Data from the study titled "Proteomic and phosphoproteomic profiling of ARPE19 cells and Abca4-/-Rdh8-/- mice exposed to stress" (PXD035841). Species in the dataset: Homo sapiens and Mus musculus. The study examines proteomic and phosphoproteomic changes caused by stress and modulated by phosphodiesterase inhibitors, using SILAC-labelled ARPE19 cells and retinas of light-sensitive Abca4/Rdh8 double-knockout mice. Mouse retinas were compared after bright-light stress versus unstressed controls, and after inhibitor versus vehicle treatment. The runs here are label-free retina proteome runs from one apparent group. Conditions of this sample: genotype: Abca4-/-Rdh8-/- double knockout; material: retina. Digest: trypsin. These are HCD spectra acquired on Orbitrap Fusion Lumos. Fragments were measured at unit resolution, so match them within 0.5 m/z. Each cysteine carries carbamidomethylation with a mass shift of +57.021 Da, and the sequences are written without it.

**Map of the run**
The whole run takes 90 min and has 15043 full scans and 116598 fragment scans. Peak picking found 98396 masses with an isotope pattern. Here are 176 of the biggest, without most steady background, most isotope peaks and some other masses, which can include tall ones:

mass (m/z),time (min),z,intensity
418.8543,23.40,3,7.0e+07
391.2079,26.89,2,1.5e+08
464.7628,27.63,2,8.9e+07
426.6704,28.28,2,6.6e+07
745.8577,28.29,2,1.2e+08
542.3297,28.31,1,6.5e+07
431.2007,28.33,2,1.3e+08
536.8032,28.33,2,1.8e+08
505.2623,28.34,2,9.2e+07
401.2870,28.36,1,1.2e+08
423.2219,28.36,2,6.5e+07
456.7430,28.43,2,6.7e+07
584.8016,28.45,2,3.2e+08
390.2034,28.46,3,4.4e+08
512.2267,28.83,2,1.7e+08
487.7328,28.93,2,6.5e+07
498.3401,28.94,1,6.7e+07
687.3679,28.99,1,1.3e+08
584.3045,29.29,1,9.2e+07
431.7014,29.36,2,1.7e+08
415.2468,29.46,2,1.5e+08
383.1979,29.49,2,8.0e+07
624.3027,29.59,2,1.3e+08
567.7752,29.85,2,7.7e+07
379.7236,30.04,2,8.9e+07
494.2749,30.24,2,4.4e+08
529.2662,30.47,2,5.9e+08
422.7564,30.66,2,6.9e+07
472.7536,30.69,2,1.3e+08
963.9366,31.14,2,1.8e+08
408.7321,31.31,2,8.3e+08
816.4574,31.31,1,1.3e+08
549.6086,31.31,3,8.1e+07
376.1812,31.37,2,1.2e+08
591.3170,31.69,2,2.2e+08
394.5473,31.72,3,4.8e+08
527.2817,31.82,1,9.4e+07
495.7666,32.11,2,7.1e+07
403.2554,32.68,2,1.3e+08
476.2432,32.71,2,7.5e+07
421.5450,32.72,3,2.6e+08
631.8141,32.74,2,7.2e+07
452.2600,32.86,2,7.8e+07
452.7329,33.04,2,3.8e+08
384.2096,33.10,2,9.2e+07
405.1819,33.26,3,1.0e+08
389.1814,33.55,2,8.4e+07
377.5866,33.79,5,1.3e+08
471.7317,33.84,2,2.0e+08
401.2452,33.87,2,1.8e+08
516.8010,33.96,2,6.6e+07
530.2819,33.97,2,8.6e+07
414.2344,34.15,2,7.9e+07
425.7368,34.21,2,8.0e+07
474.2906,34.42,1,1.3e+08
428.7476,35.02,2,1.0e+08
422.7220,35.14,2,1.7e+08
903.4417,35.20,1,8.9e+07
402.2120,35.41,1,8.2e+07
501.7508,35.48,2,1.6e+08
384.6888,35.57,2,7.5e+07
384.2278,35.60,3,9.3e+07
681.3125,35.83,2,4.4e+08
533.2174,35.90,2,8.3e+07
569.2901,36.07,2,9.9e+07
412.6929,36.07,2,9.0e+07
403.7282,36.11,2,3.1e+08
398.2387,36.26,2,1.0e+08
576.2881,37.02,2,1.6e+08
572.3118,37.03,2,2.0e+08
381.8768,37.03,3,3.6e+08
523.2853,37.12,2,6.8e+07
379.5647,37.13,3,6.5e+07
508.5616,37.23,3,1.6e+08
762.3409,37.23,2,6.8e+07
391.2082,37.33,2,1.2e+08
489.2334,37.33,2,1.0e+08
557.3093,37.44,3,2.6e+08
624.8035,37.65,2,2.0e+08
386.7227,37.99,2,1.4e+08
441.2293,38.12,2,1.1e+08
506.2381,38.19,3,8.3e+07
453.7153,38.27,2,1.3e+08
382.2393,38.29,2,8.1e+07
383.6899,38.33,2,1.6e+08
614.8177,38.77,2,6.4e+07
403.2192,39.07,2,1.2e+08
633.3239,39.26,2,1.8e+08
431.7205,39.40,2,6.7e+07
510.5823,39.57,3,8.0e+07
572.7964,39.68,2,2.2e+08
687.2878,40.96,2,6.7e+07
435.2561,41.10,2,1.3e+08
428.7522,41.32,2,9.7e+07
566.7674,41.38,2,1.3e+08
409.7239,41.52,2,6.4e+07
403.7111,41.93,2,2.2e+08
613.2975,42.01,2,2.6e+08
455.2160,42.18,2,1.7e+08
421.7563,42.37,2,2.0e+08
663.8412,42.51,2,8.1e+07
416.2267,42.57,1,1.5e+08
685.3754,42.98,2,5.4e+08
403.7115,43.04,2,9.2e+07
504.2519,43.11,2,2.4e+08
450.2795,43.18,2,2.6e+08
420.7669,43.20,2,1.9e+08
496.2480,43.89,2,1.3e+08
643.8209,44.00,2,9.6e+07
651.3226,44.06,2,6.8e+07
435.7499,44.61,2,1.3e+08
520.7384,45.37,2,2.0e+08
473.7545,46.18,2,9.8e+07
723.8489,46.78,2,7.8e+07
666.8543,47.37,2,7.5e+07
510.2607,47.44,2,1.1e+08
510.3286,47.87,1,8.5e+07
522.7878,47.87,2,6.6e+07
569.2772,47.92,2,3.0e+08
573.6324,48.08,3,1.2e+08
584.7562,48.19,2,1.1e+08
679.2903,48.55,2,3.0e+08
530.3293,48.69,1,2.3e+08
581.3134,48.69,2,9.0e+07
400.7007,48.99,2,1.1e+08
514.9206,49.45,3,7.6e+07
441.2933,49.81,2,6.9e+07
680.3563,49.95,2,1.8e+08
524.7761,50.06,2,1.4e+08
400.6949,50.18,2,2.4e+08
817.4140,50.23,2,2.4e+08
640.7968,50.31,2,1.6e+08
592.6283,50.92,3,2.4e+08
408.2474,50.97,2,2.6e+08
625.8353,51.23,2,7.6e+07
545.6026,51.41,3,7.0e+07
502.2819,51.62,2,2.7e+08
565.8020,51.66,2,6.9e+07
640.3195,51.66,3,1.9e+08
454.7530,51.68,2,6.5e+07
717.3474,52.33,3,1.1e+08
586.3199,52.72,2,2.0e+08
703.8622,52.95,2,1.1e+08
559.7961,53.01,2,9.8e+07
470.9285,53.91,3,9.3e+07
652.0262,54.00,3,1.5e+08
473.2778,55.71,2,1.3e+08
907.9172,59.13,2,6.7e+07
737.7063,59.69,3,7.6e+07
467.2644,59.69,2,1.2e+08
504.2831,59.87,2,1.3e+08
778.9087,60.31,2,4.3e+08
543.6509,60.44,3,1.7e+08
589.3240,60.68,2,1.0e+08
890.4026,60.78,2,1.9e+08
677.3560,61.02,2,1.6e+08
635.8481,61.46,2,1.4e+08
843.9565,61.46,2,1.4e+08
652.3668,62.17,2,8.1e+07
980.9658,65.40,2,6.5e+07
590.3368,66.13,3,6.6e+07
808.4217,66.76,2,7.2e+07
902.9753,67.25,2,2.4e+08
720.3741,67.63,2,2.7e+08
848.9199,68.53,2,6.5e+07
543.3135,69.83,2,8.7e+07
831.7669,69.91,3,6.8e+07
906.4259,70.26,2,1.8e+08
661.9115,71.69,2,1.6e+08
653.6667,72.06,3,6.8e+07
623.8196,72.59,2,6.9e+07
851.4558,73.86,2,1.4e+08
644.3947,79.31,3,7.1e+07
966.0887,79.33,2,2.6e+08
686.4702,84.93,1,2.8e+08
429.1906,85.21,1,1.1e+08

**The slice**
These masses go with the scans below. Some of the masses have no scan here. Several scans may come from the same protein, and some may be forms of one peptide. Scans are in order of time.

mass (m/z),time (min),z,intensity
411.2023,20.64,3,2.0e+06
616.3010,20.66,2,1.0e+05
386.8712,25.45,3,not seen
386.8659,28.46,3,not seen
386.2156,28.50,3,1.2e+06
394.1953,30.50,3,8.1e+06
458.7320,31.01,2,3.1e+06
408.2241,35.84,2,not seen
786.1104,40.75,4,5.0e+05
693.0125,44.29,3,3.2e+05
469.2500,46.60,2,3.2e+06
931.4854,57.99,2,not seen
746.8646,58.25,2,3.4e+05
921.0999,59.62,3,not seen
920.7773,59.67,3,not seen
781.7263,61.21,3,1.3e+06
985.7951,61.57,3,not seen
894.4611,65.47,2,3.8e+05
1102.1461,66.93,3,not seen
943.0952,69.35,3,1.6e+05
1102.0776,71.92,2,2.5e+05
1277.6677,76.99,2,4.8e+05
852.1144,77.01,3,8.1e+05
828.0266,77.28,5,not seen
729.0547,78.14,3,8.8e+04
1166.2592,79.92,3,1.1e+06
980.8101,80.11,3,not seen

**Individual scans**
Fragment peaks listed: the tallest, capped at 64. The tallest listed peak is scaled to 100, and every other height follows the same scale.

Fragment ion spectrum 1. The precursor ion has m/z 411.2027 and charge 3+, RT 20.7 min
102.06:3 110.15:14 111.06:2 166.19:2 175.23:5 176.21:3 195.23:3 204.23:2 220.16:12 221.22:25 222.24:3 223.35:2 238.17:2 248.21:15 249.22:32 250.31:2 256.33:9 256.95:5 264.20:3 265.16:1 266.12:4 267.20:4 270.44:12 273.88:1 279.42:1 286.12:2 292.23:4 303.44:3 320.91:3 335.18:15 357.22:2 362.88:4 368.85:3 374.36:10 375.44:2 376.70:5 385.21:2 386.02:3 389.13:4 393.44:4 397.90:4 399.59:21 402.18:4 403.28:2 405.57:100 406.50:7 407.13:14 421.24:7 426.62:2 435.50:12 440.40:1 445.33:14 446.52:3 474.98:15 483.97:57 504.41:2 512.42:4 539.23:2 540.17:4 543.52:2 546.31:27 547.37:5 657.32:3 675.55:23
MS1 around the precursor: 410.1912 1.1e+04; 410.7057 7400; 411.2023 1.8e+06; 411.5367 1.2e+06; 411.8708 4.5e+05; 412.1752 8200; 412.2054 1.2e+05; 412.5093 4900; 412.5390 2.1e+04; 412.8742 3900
Candidate peptides: {"QHPGHETAAQR": 0.99}
From: Inosine-5'-monophosphate dehydrogenase (Impdh1, F7DEU6)
Peak labels: {"110.15": "immonium H", "175.23": "y1", "248.21": "b2-H2O", "249.22": "b2-NH3", "266.12": "b2", "270.44": "b5-H2O++", "374.36": "y3", "375.44": "y3 iso1", "405.57": "parent-H2O+++", "407.13": "y7++", "435.50": "y8++", "445.33": "y4", "446.52": "y4 iso1", "474.98": "y9-H2O++", "483.97": "y9++", "546.31": "y5", "547.37": "y5 iso1", "675.55": "y6"}

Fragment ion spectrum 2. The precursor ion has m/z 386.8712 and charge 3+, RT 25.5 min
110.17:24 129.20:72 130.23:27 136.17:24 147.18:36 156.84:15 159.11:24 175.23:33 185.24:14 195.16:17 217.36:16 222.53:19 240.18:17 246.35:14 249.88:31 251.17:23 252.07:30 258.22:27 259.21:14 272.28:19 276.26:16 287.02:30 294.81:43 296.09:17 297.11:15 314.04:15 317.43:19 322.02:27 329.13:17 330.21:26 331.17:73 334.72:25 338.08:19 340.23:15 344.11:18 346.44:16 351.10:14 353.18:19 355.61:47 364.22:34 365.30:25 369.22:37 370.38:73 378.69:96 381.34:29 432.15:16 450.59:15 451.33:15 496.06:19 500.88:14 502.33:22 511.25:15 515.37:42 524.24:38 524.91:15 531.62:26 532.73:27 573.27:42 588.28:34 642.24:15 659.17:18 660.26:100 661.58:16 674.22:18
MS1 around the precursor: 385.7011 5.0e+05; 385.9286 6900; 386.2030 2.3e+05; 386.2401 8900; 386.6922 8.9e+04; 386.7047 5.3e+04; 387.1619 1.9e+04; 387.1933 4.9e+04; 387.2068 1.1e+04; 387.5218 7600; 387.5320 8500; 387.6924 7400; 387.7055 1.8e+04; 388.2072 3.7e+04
Candidate peptides: {"AGQLESGFPRP": 0.80}
From: Uncharacterized protein (Gm19863, Q3TZU0), if the peptide is right
Peak labels: {"129.20": "b2", "272.28": "y2", "331.17": "y6++", "353.18": "b4-NH3", "369.22": "y3", "370.38": "b4", "573.27": "y5", "660.26": "y6"}

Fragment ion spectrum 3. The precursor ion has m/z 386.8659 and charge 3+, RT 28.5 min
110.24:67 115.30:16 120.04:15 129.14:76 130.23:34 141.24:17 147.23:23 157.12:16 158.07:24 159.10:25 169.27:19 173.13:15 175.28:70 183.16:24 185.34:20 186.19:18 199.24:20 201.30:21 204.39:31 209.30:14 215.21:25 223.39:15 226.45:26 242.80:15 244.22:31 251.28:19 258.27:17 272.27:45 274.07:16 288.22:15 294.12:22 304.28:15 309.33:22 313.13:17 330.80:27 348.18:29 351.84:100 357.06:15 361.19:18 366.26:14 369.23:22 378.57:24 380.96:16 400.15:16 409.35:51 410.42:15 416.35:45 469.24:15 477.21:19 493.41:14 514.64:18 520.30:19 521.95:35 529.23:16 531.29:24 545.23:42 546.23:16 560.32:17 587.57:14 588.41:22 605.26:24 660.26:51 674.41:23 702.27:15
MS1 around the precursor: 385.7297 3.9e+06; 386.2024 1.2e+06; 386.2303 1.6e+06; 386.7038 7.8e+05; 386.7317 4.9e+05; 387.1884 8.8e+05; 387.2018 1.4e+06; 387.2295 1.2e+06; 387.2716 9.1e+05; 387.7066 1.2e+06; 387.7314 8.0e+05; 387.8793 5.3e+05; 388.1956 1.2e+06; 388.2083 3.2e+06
Candidate peptides: {"AGQLESGFPRP": 0.35}
From: Uncharacterized protein (Gm19863, Q3TZU0), if the peptide is right
Peak labels: {"120.04": "immonium F", "129.14": "b2", "272.27": "y2", "330.80": "y6++", "369.23": "y3", "660.26": "y6"}

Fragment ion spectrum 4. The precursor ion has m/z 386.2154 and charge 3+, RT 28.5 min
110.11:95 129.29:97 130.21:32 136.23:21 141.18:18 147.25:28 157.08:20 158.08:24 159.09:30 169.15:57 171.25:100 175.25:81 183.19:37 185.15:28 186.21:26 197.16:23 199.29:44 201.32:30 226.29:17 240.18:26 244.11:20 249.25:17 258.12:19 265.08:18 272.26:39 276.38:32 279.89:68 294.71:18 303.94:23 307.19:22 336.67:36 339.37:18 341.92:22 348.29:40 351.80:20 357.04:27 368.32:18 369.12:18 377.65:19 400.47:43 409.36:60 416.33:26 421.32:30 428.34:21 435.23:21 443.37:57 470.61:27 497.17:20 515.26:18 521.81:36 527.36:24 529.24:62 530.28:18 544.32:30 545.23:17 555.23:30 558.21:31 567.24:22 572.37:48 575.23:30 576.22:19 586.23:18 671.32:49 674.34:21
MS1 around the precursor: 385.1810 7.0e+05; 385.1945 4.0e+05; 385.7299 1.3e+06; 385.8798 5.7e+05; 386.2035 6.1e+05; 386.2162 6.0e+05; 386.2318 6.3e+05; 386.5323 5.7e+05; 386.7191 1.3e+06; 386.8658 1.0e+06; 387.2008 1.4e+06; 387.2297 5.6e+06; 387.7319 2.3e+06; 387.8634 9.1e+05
Candidate peptides: {"KEVELTQGPR": 0.70, "TRSPSLSPSPK": 0.05}
More than one peptide fits the precursor and some of the fragments.
From: Zinc finger protein 469 (ZNF469, Q96JG9, Homo sapiens), if the peptide is right
Peak labels (first sequence): {"157.08": "y1-H2O", "158.08": "y1-NH3", "175.25": "y1", "240.18": "b2-H2O", "258.12": "b2", "272.26": "y2", "279.89": "y5++", "336.67": "y6++", "443.37": "b8++", "558.21": "y5", "671.32": "y6"}

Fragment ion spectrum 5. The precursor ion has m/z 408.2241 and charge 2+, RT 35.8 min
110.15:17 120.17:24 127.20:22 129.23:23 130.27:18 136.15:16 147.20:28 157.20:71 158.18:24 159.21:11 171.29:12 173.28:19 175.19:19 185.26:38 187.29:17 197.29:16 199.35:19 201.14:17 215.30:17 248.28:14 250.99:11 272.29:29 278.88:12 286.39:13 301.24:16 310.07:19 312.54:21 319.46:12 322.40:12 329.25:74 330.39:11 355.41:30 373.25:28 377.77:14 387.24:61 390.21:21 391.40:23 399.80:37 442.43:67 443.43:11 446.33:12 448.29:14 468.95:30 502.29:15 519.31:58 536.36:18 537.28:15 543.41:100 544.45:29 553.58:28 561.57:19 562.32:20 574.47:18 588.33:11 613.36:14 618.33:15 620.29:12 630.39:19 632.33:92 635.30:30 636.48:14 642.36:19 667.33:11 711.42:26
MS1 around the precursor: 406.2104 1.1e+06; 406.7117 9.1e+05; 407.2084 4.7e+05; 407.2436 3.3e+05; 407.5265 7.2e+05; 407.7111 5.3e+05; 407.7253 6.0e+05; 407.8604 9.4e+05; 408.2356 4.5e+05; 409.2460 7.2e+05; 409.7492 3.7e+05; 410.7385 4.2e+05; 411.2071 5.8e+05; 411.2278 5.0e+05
Candidate peptides: {"IQSSAGPR": 0.60, "GDVTIGPR picked at isotope +1": 0.15}
More than one peptide fits the precursor and some of the fragments.
From: Catenin alpha-3 (Ctnna3, Q65CL1), if the peptide is right
Peak labels (first sequence): {"157.20": "y1-H2O", "175.19": "y1", "272.29": "y2", "301.24": "a3", "329.25": "y3 or b3", "574.47": "y6"}

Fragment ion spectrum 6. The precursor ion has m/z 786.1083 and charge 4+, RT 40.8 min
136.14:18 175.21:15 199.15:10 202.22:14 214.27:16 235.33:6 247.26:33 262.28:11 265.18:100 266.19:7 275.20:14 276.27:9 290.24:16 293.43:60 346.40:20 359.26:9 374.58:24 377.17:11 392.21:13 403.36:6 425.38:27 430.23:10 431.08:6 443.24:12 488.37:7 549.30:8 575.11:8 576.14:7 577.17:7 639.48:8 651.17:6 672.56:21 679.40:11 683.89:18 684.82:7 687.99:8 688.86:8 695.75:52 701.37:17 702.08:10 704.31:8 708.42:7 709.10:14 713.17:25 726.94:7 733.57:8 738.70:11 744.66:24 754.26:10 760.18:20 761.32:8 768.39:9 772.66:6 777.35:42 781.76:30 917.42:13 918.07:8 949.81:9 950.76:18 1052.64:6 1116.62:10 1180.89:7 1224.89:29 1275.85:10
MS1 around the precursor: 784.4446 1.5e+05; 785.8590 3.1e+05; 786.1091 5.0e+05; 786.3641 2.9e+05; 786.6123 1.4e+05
Candidate peptides: {"EYVNSTSEESHDEDEIRPVQQ[Deamidated]QDLHR": 0.35, "EYVNSTSEESHDEDEIRPVQ[Deamidated]QQDLHR": 0.30, "EYVNSTSEESHDEDEIRPVQQQ[Deamidated]DLHR": 0.25}
The peaks do not settle the modification site.
From: Outer mitochondrial transmembrane helix translocase (Atad1, Q9D5T0)
Peak labels (first sequence): {"136.14": "immonium Y", "175.21": "y1", "265.18": "a2", "275.20": "b2-H2O", "293.43": "b2", "392.21": "b3", "425.38": "y3", "488.37": "b4-H2O", "639.48": "y10++", "695.75": "y11++ or y17-H2O+++", "702.08": "y17+++", "754.26": "b13++", "950.76": "y24+++", "1116.62": "y18++", "1224.89": "y20++"}

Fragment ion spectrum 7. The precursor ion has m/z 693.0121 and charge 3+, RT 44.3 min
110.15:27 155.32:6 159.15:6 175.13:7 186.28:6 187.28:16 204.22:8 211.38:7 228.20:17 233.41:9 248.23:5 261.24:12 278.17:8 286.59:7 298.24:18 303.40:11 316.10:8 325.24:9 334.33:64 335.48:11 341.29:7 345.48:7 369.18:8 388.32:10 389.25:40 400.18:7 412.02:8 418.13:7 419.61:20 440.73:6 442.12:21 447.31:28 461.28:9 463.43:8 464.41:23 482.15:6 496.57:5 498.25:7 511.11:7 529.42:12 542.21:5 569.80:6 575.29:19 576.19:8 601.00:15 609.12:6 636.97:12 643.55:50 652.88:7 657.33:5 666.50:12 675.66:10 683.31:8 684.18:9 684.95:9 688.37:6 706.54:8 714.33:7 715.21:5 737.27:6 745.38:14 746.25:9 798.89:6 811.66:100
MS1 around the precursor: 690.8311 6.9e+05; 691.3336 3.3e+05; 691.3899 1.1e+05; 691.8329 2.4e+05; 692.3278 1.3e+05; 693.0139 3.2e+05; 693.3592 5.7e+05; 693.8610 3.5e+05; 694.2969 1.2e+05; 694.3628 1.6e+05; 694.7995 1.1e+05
Candidate peptides: {"HCALALANCALHGGQTVQR": 0.99}
From: NAD(+) hydrolase SARM1 (Sarm1, Q6PDS3)
Peak labels: {"110.15": "immonium H", "175.13": "y1", "298.24": "b2", "303.40": "y2", "341.29": "a3", "369.18": "b3", "666.50": "b6", "688.37": "y6", "706.54": "y13++", "745.38": "y7", "746.25": "y7 iso1"}

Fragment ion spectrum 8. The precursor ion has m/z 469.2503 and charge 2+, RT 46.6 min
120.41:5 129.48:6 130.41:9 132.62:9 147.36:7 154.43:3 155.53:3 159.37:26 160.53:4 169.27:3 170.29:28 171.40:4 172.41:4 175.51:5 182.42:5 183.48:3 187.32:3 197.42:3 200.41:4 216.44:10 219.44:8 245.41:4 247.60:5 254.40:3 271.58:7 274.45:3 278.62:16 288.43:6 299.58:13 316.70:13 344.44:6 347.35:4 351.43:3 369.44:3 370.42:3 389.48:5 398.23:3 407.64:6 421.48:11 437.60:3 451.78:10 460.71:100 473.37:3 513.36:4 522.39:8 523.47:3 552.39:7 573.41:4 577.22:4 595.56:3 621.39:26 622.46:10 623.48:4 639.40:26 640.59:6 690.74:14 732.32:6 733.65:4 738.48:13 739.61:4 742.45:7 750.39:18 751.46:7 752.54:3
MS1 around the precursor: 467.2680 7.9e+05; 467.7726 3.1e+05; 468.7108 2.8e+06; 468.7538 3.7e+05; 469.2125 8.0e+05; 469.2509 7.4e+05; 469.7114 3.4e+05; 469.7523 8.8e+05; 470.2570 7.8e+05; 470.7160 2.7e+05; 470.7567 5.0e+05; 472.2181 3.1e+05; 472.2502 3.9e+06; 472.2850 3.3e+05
Candidate peptides: {"QAVSMFVR": 0.70}
From: Alpha-aminoadipic semialdehyde dehydrogenase (Aldh7a1, Q9DBF1), if the peptide is right
Peak labels: {"421.48": "y3", "460.71": "parent-H2O++", "552.39": "y4", "621.39": "y5-H2O", "622.46": "y5-H2O iso1", "639.40": "y5", "640.59": "y5 iso1", "738.48": "y6", "739.61": "y6 iso1"}

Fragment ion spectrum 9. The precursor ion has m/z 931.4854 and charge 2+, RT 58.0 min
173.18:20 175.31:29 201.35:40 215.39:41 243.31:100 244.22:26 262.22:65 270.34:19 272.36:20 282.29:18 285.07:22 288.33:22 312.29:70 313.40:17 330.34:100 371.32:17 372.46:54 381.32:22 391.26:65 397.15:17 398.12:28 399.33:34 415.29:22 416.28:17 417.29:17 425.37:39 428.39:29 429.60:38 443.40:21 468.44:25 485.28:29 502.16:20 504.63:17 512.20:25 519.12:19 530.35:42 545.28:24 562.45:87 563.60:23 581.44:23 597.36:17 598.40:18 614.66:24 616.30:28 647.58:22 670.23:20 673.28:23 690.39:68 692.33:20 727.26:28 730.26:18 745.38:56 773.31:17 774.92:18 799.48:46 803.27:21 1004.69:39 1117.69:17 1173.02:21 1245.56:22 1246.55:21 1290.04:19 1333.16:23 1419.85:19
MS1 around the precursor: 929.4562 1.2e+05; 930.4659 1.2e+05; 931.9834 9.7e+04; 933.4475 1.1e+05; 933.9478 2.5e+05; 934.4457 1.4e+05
Candidate peptides: {"IESLSSQLSNLQK[Carbamyl]ESR": 0.90}
From: Lamin-B1 (Lmnb1, P14733)
Peak labels: {"175.31": "y1", "215.39": "a2", "243.31": "b2", "262.22": "y2", "312.29": "b3-H2O", "330.34": "b3", "391.26": "y3", "415.29": "a4", "425.37": "b4-H2O", "443.40": "b4", "512.20": "b5-H2O", "530.35": "b5", "545.28": "y4-NH3", "562.45": "y4", "563.60": "y4 iso1", "690.39": "y5", "745.38": "b7", "1004.69": "y8", "1117.69": "y9", "1245.56": "y10", "1246.55": "y10 iso1", "1419.85": "y12"}

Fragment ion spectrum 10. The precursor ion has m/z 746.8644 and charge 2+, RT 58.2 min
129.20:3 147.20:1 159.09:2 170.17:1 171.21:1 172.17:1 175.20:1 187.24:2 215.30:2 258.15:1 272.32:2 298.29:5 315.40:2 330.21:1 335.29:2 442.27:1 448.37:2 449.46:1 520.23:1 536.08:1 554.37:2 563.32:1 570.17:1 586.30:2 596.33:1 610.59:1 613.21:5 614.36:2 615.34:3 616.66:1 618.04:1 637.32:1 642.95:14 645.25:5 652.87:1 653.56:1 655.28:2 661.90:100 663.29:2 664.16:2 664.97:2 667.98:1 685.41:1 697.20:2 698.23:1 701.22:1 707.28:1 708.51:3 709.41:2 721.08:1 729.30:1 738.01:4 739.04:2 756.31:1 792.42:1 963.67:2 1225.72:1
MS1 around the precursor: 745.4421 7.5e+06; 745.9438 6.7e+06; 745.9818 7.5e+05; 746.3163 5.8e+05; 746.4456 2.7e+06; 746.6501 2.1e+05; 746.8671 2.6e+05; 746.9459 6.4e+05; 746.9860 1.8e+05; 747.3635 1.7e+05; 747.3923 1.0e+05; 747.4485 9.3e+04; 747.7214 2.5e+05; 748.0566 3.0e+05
Candidate peptides: {"LTDEELQTDLGMK": 0.90}
From: NAD(+) hydrolase SARM1 (Sarm1, Q6PDS3)
Peak labels: {"129.20": "y1-H2O", "215.30": "b2", "448.37": "y4", "738.01": "parent-H2O++"}

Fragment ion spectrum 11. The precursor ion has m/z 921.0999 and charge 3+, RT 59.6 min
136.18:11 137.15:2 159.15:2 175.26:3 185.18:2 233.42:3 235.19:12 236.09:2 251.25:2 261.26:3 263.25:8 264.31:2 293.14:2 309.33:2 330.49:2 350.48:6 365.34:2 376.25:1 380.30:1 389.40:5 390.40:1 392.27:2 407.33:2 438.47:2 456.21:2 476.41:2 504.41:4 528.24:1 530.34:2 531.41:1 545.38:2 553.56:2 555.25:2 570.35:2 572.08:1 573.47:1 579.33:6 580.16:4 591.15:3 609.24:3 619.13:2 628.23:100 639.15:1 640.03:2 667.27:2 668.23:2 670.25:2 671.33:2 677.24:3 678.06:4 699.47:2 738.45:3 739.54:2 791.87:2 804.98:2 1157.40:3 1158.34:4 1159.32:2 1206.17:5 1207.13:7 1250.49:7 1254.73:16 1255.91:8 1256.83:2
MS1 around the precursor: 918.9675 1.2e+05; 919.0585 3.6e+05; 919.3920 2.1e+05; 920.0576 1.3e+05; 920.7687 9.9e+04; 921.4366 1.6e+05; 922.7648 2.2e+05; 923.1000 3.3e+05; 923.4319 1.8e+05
Candidate peptides: {"VYSPYQDYYEVVPPNAHEATYVR picked at isotope +1": 0.40, "VYSPYQ[Deamidated]DYYEVVPPNAHEATYVR": 0.35}
Either deamidation, or the instrument picked a heavier isotope.
From: Pleckstrin homology domain-containing family B member 1 (Plekhb1, Q9QYE9), if the peptide is right
Peak labels (first sequence): {"136.18": "immonium Y", "175.26": "y1", "235.19": "a2", "263.25": "b2", "579.33": "y10++", "628.23": "y11++", "1206.17": "y20++", "1254.73": "y11", "1255.91": "y11 iso1"}

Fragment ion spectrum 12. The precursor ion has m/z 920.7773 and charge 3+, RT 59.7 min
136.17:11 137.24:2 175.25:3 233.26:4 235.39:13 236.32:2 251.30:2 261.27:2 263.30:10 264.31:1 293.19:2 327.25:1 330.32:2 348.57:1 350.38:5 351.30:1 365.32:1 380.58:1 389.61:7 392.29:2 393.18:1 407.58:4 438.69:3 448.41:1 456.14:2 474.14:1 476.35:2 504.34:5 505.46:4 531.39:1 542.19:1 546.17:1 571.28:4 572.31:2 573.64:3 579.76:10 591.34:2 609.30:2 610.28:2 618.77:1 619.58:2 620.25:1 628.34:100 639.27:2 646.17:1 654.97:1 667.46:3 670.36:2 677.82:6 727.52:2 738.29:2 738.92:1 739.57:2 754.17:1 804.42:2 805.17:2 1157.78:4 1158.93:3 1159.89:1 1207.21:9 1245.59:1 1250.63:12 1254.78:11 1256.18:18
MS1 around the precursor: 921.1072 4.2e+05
Candidate peptides: {"VYSPYQDYYEVVPPNAHEATYVR": 0.90}
From: Pleckstrin homology domain-containing family B member 1 (Plekhb1, Q9QYE9)
Peak labels: {"136.17": "immonium Y", "175.25": "y1", "235.39": "a2", "263.30": "b2", "350.38": "b3", "351.30": "b3 iso1", "579.76": "y10++", "677.82": "y12++", "1254.78": "y11"}

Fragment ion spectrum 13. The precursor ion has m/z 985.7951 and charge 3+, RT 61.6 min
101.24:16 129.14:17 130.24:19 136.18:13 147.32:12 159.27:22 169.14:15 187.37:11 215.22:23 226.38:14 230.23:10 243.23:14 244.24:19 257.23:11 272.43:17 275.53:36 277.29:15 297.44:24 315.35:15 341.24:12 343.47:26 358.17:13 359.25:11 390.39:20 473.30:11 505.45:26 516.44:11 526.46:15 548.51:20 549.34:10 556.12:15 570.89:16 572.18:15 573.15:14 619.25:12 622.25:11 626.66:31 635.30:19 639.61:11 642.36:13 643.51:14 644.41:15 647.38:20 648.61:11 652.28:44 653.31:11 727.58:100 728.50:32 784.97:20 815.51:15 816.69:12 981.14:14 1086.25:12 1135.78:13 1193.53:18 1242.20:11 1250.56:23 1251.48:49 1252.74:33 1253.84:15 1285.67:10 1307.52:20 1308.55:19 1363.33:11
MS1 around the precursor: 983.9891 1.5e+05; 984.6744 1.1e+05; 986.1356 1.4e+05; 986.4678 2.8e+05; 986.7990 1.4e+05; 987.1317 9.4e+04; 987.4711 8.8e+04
Candidate peptides: {"VDQNDNTSLQWSNPAQQTLYFDDKK": 0.99}
From: Cell adhesion molecule 2 (Cadm2, Q8BLQ9)
Peak labels: {"130.24": "y1-NH3", "136.18": "immonium Y", "147.32": "y1", "159.27": "immonium W", "215.22": "b2", "275.53": "y2", "315.35": "a3", "343.47": "b3", "390.39": "y3", "505.45": "y4", "643.51": "y10++", "652.28": "y5", "653.31": "y5 iso1", "727.58": "y12++", "815.51": "y6", "1135.78": "y19++", "1250.56": "y21++", "1285.67": "y10", "1307.52": "y22++"}

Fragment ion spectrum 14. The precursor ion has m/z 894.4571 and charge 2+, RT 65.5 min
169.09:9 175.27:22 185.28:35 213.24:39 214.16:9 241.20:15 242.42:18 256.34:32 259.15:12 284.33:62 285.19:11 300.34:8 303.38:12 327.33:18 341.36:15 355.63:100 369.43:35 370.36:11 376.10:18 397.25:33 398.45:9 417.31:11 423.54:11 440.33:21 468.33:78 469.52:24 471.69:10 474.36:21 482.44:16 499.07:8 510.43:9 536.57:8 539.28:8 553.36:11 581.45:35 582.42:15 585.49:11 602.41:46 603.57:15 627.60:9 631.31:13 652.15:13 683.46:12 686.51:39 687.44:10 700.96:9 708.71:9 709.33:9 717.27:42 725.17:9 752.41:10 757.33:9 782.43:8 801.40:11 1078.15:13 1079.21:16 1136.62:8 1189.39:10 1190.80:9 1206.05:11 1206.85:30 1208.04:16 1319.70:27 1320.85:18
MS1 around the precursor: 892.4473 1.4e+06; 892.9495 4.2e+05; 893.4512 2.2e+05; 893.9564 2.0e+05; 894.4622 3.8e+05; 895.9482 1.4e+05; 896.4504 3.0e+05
Candidate peptides: {"VIAALLQTMEDQGNQR picked at isotope +1": 0.90}
From: Importin-5 (Ipo5, Q8BKC5)
Peak labels: {"175.27": "y1", "185.28": "a2", "213.24": "b2", "256.34": "a3", "284.33": "b3", "303.38": "y2", "327.33": "a4", "355.63": "b4", "417.31": "y3", "440.33": "a5", "468.33": "b5", "469.52": "b5 iso1", "474.36": "y4", "553.36": "a6", "581.45": "b6", "582.42": "b6 iso1", "602.41": "y5", "603.57": "y5 iso1", "709.33": "b7", "717.27": "y6 or y12++", "752.41": "y13++", "1206.85": "y10", "1208.04": "y10 iso1", "1319.70": "y11", "1320.85": "y11 iso1"}

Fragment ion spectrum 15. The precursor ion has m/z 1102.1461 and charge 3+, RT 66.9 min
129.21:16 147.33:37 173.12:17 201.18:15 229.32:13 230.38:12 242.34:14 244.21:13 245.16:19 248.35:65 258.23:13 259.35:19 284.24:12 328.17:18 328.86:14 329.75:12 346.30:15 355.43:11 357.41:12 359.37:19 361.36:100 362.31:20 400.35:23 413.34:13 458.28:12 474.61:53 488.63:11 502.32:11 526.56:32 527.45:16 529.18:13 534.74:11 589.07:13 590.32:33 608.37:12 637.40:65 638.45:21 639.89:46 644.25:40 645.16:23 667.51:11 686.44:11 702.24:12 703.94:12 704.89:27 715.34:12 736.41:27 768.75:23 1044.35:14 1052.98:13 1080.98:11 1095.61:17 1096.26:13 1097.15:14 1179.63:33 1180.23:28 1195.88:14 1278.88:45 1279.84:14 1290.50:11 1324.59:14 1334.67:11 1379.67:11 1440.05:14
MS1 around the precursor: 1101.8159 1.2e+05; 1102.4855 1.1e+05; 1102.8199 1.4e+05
Candidate peptides: {"RQDEDYDEQVEESLQDEDDNDVYILTK picked at isotope +1": 0.65, "RQDEDYDEQVEESLQ[Deamidated]DEDDNDVYILTK": 0.20}
Either deamidation, or the instrument picked a heavier isotope.
From: Importin-5 (Ipo5, Q8BKC5)
Peak labels (first sequence): {"129.21": "a1 or y1-H2O", "147.33": "y1", "248.35": "y2", "361.36": "y3", "362.31": "y3 iso1", "400.35": "b3", "474.61": "y4", "526.56": "b8++", "590.32": "b9++", "637.40": "y5", "638.45": "y5 iso1", "639.89": "b10++", "644.25": "b5", "736.41": "y6", "1096.26": "parent-H2O+++", "1179.63": "b9", "1195.88": "y10", "1278.88": "b10", "1279.84": "b10 iso1", "1324.59": "y11", "1440.05": "y12"}

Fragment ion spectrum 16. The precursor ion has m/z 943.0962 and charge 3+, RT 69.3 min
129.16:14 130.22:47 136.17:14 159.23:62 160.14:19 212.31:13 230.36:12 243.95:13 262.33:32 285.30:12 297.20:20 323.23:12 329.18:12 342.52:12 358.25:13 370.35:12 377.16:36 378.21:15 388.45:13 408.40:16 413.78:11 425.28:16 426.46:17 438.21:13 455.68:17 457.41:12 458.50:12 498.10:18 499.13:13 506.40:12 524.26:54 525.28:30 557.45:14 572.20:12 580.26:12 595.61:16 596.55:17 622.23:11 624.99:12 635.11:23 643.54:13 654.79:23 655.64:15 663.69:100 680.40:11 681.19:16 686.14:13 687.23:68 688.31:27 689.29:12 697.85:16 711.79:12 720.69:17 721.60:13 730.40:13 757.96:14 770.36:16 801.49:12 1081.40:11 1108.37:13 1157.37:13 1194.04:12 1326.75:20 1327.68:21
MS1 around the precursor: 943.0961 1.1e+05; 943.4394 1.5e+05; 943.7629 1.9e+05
Compared with scan 13, the neutral mass is about 128.10 Da lighter. Moved by the same mass: that scan's y3 to 262.33 (y2 here), y4 to 377.16 (y3 here), y5 to 524.26 (y4 here), y6 to 687.23 (y5 here), y10 to 1157.37 (y9 here).
Candidate peptides: {"VDQNDNTSLQWSNPAQQTLYFDDK": 0.90}
From: Cell adhesion molecule 2 (Cadm2, Q8BLQ9)
Peak labels: {"129.16": "y1-H2O", "136.17": "immonium Y", "159.23": "immonium W", "262.33": "y2", "377.16": "y3", "457.41": "b4", "524.26": "y4", "572.20": "b5", "663.69": "y11++", "686.14": "b6 or b12-H2O++", "687.23": "y5", "688.31": "y5 iso1", "720.69": "y12++", "770.36": "b7-NH3", "1157.37": "y9"}

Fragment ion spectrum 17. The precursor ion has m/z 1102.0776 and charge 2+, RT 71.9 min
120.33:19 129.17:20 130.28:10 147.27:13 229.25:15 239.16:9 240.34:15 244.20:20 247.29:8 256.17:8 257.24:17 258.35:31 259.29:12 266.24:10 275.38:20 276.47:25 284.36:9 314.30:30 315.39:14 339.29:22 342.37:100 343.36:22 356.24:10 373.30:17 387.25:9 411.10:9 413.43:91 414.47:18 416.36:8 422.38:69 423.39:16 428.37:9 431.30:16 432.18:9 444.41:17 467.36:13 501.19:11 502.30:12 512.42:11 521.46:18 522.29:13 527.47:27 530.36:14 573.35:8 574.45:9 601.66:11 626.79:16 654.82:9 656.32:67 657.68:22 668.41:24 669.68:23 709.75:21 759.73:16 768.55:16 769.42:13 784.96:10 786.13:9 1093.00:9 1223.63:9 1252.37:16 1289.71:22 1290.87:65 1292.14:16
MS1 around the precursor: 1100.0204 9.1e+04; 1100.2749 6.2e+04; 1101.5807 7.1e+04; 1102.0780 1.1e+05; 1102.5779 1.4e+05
Candidate peptides: {"[Carbamyl]-ADLANEEKPAVAPSVFVFQK": 0.60}
From: Ran-binding protein 3 (Ranbp3, Q9CT10), if the peptide is right
Peak labels: {"120.33": "immonium F", "129.17": "y1-H2O", "147.27": "y1", "257.24": "y2-H2O", "258.35": "y2-NH3", "275.38": "y2", "422.38": "y3", "423.39": "y3 iso1", "521.46": "y4", "657.68": "b6", "668.41": "y5", "709.75": "y13++", "768.55": "b7-H2O or b15++", "1289.71": "y12"}

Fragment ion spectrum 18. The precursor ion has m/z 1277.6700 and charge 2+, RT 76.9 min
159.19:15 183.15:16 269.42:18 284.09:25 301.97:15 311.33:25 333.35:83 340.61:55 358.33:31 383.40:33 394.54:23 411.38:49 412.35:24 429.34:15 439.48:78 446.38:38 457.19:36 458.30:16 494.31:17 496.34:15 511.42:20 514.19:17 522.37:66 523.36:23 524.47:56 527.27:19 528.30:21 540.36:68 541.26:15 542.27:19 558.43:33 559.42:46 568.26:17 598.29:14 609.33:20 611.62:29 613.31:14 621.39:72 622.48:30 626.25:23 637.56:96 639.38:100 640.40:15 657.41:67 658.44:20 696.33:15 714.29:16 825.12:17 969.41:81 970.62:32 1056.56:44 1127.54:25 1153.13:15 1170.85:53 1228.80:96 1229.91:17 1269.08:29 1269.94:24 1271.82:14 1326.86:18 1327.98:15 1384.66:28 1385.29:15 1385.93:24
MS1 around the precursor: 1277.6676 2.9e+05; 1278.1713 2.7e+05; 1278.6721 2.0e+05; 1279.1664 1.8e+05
Candidate peptides: {"AGQTVTVWAANAGVTASPPTDLIWK": 0.99}
From: Lamin-B1 (Lmnb1, P14733)
Peak labels: {"159.19": "immonium W", "333.35": "y2", "358.33": "b4", "429.34": "a5 or y3-NH3", "446.38": "y3", "457.19": "b5", "540.36": "b6-H2O", "541.26": "b6-H2O iso1", "558.43": "b6", "559.42": "y4", "639.38": "b7-H2O", "657.41": "b7", "658.44": "b7 iso1", "969.41": "y8", "1056.56": "y9", "1127.54": "y10", "1170.85": "b12", "1228.80": "y11", "1229.91": "y11 iso1", "1269.08": "parent-H2O++", "1326.86": "b14", "1384.66": "y13"}

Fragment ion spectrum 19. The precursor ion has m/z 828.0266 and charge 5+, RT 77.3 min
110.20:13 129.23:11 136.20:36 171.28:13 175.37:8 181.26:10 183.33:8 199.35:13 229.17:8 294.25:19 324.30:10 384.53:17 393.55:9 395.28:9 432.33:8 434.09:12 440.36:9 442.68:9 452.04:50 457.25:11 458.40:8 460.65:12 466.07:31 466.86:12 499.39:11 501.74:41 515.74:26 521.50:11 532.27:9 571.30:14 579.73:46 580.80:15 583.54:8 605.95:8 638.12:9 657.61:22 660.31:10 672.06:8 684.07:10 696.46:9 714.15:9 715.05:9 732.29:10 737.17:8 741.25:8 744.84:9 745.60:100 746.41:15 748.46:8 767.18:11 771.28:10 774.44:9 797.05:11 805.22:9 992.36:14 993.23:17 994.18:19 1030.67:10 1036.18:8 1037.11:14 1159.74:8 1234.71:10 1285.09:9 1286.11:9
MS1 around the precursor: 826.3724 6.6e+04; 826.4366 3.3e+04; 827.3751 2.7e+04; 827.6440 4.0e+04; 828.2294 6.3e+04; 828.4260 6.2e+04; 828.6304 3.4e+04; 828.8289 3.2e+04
Candidate peptides: no confident match

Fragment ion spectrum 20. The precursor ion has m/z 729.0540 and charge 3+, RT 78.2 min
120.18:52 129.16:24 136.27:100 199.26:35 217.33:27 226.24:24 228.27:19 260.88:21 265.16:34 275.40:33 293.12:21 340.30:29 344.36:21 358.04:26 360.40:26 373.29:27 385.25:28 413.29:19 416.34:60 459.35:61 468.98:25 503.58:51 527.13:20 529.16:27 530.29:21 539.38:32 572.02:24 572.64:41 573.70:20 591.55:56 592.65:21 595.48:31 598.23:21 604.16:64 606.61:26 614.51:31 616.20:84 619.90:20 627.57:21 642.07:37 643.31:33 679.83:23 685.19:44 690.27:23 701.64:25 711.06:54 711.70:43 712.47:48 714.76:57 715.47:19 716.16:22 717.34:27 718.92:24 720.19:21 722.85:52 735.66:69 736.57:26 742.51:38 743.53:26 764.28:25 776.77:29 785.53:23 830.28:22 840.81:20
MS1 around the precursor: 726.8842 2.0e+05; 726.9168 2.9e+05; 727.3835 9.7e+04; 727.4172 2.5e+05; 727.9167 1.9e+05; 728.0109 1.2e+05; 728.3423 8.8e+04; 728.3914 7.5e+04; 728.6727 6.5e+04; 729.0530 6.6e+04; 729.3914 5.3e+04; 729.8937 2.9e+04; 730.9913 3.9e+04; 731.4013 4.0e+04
Candidate peptides: {"SQLISSREGYTFTVSRTPR": 0.95}
From: Isoform 2 of Protein SLX4IP (Slx4ip, Q9D7Y9-2) (or a close relative)
Peak labels: {"120.18": "immonium F", "136.27": "immonium Y", "373.29": "y3", "529.16": "b5 or y4", "598.23": "b6-H2O or y5-H2O", "614.51": "y10++", "616.20": "y5 or b6", "619.90": "y16+++", "685.19": "b12++", "715.47": "y6", "785.53": "y13++ or b14++"}

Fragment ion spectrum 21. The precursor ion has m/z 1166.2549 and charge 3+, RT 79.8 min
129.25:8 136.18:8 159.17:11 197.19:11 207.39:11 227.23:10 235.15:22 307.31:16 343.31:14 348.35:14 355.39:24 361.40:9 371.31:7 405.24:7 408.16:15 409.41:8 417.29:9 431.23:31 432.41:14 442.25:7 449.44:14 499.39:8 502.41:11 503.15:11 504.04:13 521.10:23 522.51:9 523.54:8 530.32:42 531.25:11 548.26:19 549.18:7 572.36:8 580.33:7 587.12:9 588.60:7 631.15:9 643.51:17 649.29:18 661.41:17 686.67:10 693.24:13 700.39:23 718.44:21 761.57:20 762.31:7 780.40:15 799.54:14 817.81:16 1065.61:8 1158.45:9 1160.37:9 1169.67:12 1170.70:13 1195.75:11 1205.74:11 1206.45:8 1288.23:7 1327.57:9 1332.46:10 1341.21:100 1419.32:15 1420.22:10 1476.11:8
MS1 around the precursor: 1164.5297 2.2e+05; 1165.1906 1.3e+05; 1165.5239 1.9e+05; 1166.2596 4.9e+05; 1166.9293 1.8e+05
Candidate peptides: {"AYLTVLGVPEKPQISGFSSPVMEGDLMQLTCK picked at isotope +1": 0.75, "AYLTVLGVPEKPQ[Deamidated]ISGFSSPVMEGDLMQLTCK": 0.05}
Either deamidation, or the instrument picked a heavier isotope.
From: Cell adhesion molecule 2 (Cadm2, Q8BLQ9)
Peak labels (first sequence): {"129.25": "y1-H2O", "136.18": "immonium Y", "235.15": "b2", "307.31": "y2", "348.35": "b3", "408.16": "y3", "409.41": "b8++", "431.23": "b4-H2O", "449.44": "b4", "521.10": "y4", "522.51": "b10++", "530.32": "b5-H2O", "531.25": "b5-H2O iso1", "548.26": "b5", "549.18": "b5 iso1", "643.51": "b6-H2O", "649.29": "y5", "661.41": "b6", "700.39": "b7-H2O", "718.44": "b7", "761.57": "y13++", "762.31": "y6-H2O", "780.40": "y6", "1065.61": "y9"}

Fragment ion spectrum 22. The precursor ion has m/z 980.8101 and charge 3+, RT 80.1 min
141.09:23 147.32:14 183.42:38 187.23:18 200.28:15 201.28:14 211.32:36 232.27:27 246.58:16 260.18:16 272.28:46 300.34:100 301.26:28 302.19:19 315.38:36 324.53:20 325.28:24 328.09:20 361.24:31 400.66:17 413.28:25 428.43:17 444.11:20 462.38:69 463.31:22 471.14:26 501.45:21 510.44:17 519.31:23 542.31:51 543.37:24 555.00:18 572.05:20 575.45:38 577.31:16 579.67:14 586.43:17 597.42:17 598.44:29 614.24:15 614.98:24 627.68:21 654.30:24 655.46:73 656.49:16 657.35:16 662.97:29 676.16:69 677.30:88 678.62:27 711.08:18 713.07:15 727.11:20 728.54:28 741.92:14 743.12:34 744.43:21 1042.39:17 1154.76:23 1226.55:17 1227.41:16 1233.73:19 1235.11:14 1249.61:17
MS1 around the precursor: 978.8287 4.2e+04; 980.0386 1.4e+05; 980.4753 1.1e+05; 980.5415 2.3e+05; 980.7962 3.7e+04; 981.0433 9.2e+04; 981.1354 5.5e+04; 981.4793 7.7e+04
Candidate peptides: {"PIIFALSNPTAQAECTAEDAYTLTEGR picked at isotope +1": 0.90}
Peak labels: {"183.42": "a2", "211.32": "b2", "232.27": "y2", "361.24": "y3", "462.38": "y4", "463.31": "y4 iso1", "542.31": "b5", "543.37": "b5 iso1", "575.45": "y5", "655.46": "b6", "656.49": "b6 iso1", "662.97": "b13++", "676.16": "y6", "1042.39": "y19++ or b20-H2O++", "1154.76": "y10", "1235.11": "y23++"}

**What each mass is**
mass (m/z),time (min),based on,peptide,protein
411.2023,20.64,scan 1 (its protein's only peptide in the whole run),QHPGHETAAQR,Impdh1 (rests on one peptide)
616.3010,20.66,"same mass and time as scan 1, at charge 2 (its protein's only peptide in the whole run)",QHPGHETAAQR,Impdh1 (rests on one peptide)
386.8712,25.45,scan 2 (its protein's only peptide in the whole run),AGQLESGFPRP (uncertain),"Uncharacterized protein (Q3TZU0), if the peptide is right (rests on one peptide)"
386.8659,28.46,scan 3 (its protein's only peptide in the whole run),AGQLESGFPRP (only a guess),"Uncharacterized protein (Q3TZU0), if the peptide is right (rests on one peptide)"
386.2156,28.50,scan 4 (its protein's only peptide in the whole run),KEVELTQGPR (uncertain),"ZNF469, if the peptide is right (rests on one peptide)"
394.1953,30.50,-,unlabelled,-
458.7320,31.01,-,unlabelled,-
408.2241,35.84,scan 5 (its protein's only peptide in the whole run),IQSSAGPR (uncertain),"Ctnna3, if the peptide is right (rests on one peptide)"
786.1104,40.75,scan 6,EYVNSTSEESHDEDEIRPVQQ[Deamidated]QDLHR (site uncertain),Atad1
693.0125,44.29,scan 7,HCALALANCALHGGQTVQR,Sarm1
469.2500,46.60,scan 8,QAVSMFVR (uncertain),"Aldh7a1, if the peptide is right"
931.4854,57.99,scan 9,IESLSSQLSNLQK[Carbamyl]ESR,Lmnb1
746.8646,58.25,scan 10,LTDEELQTDLGMK,Sarm1
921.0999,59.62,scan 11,VYSPYQDYYEVVPPNAHEATYVR picked at isotope +1 (only a guess),"Plekhb1, if the peptide is right"
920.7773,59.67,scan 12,VYSPYQDYYEVVPPNAHEATYVR,Plekhb1
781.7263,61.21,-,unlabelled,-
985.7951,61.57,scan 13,VDQNDNTSLQWSNPAQQTLYFDDKK,Cadm2
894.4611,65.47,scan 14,VIAALLQTMEDQGNQR picked at isotope +1,Ipo5
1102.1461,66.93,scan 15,RQDEDYDEQVEESLQDEDDNDVYILTK picked at isotope +1 (uncertain),Ipo5
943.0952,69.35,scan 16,VDQNDNTSLQWSNPAQQTLYFDDK,Cadm2
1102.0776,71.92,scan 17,[Carbamyl]-ADLANEEKPAVAPSVFVFQK (uncertain),"Ranbp3, if the peptide is right"
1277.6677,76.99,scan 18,AGQTVTVWAANAGVTASPPTDLIWK,Lmnb1
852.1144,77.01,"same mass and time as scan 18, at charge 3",AGQTVTVWAANAGVTASPPTDLIWK,Lmnb1
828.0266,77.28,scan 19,unlabelled,-
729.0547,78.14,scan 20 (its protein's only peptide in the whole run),SQLISSREGYTFTVSRTPR,Slx4ip (or a close relative) (rests on one peptide)
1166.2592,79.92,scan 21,AYLTVLGVPEKPQISGFSSPVMEGDLMQLTCK picked at isotope +1 (uncertain),Cadm2
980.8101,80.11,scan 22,PIIFALSNPTAQAECTAEDAYTLTEGR picked at isotope +1,-

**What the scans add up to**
- Scans 7 and 10: 2 peptides of NAD(+) hydrolase SARM1 (Sarm1, Q6PDS3). These scans cover residues 225-243 and 446-458 of its 724 residues.
- Scans 9 and 18: 2 peptides of Lamin-B1 (Lmnb1, P14733). These scans cover residues 301-316 and 493-517 of its 588 residues.
- Scans 13, 16 and 21: 3 peptides of Cell adhesion molecule 2 (Cadm2, Q8BLQ9). These scans cover residues 46-70 and 116-147 of its 435 residues.
- Scans 14 and 15: 2 peptides of Importin-5 (Ipo5, Q8BKC5). These scans cover residues 442-457 and 815-841 of its 1097 residues.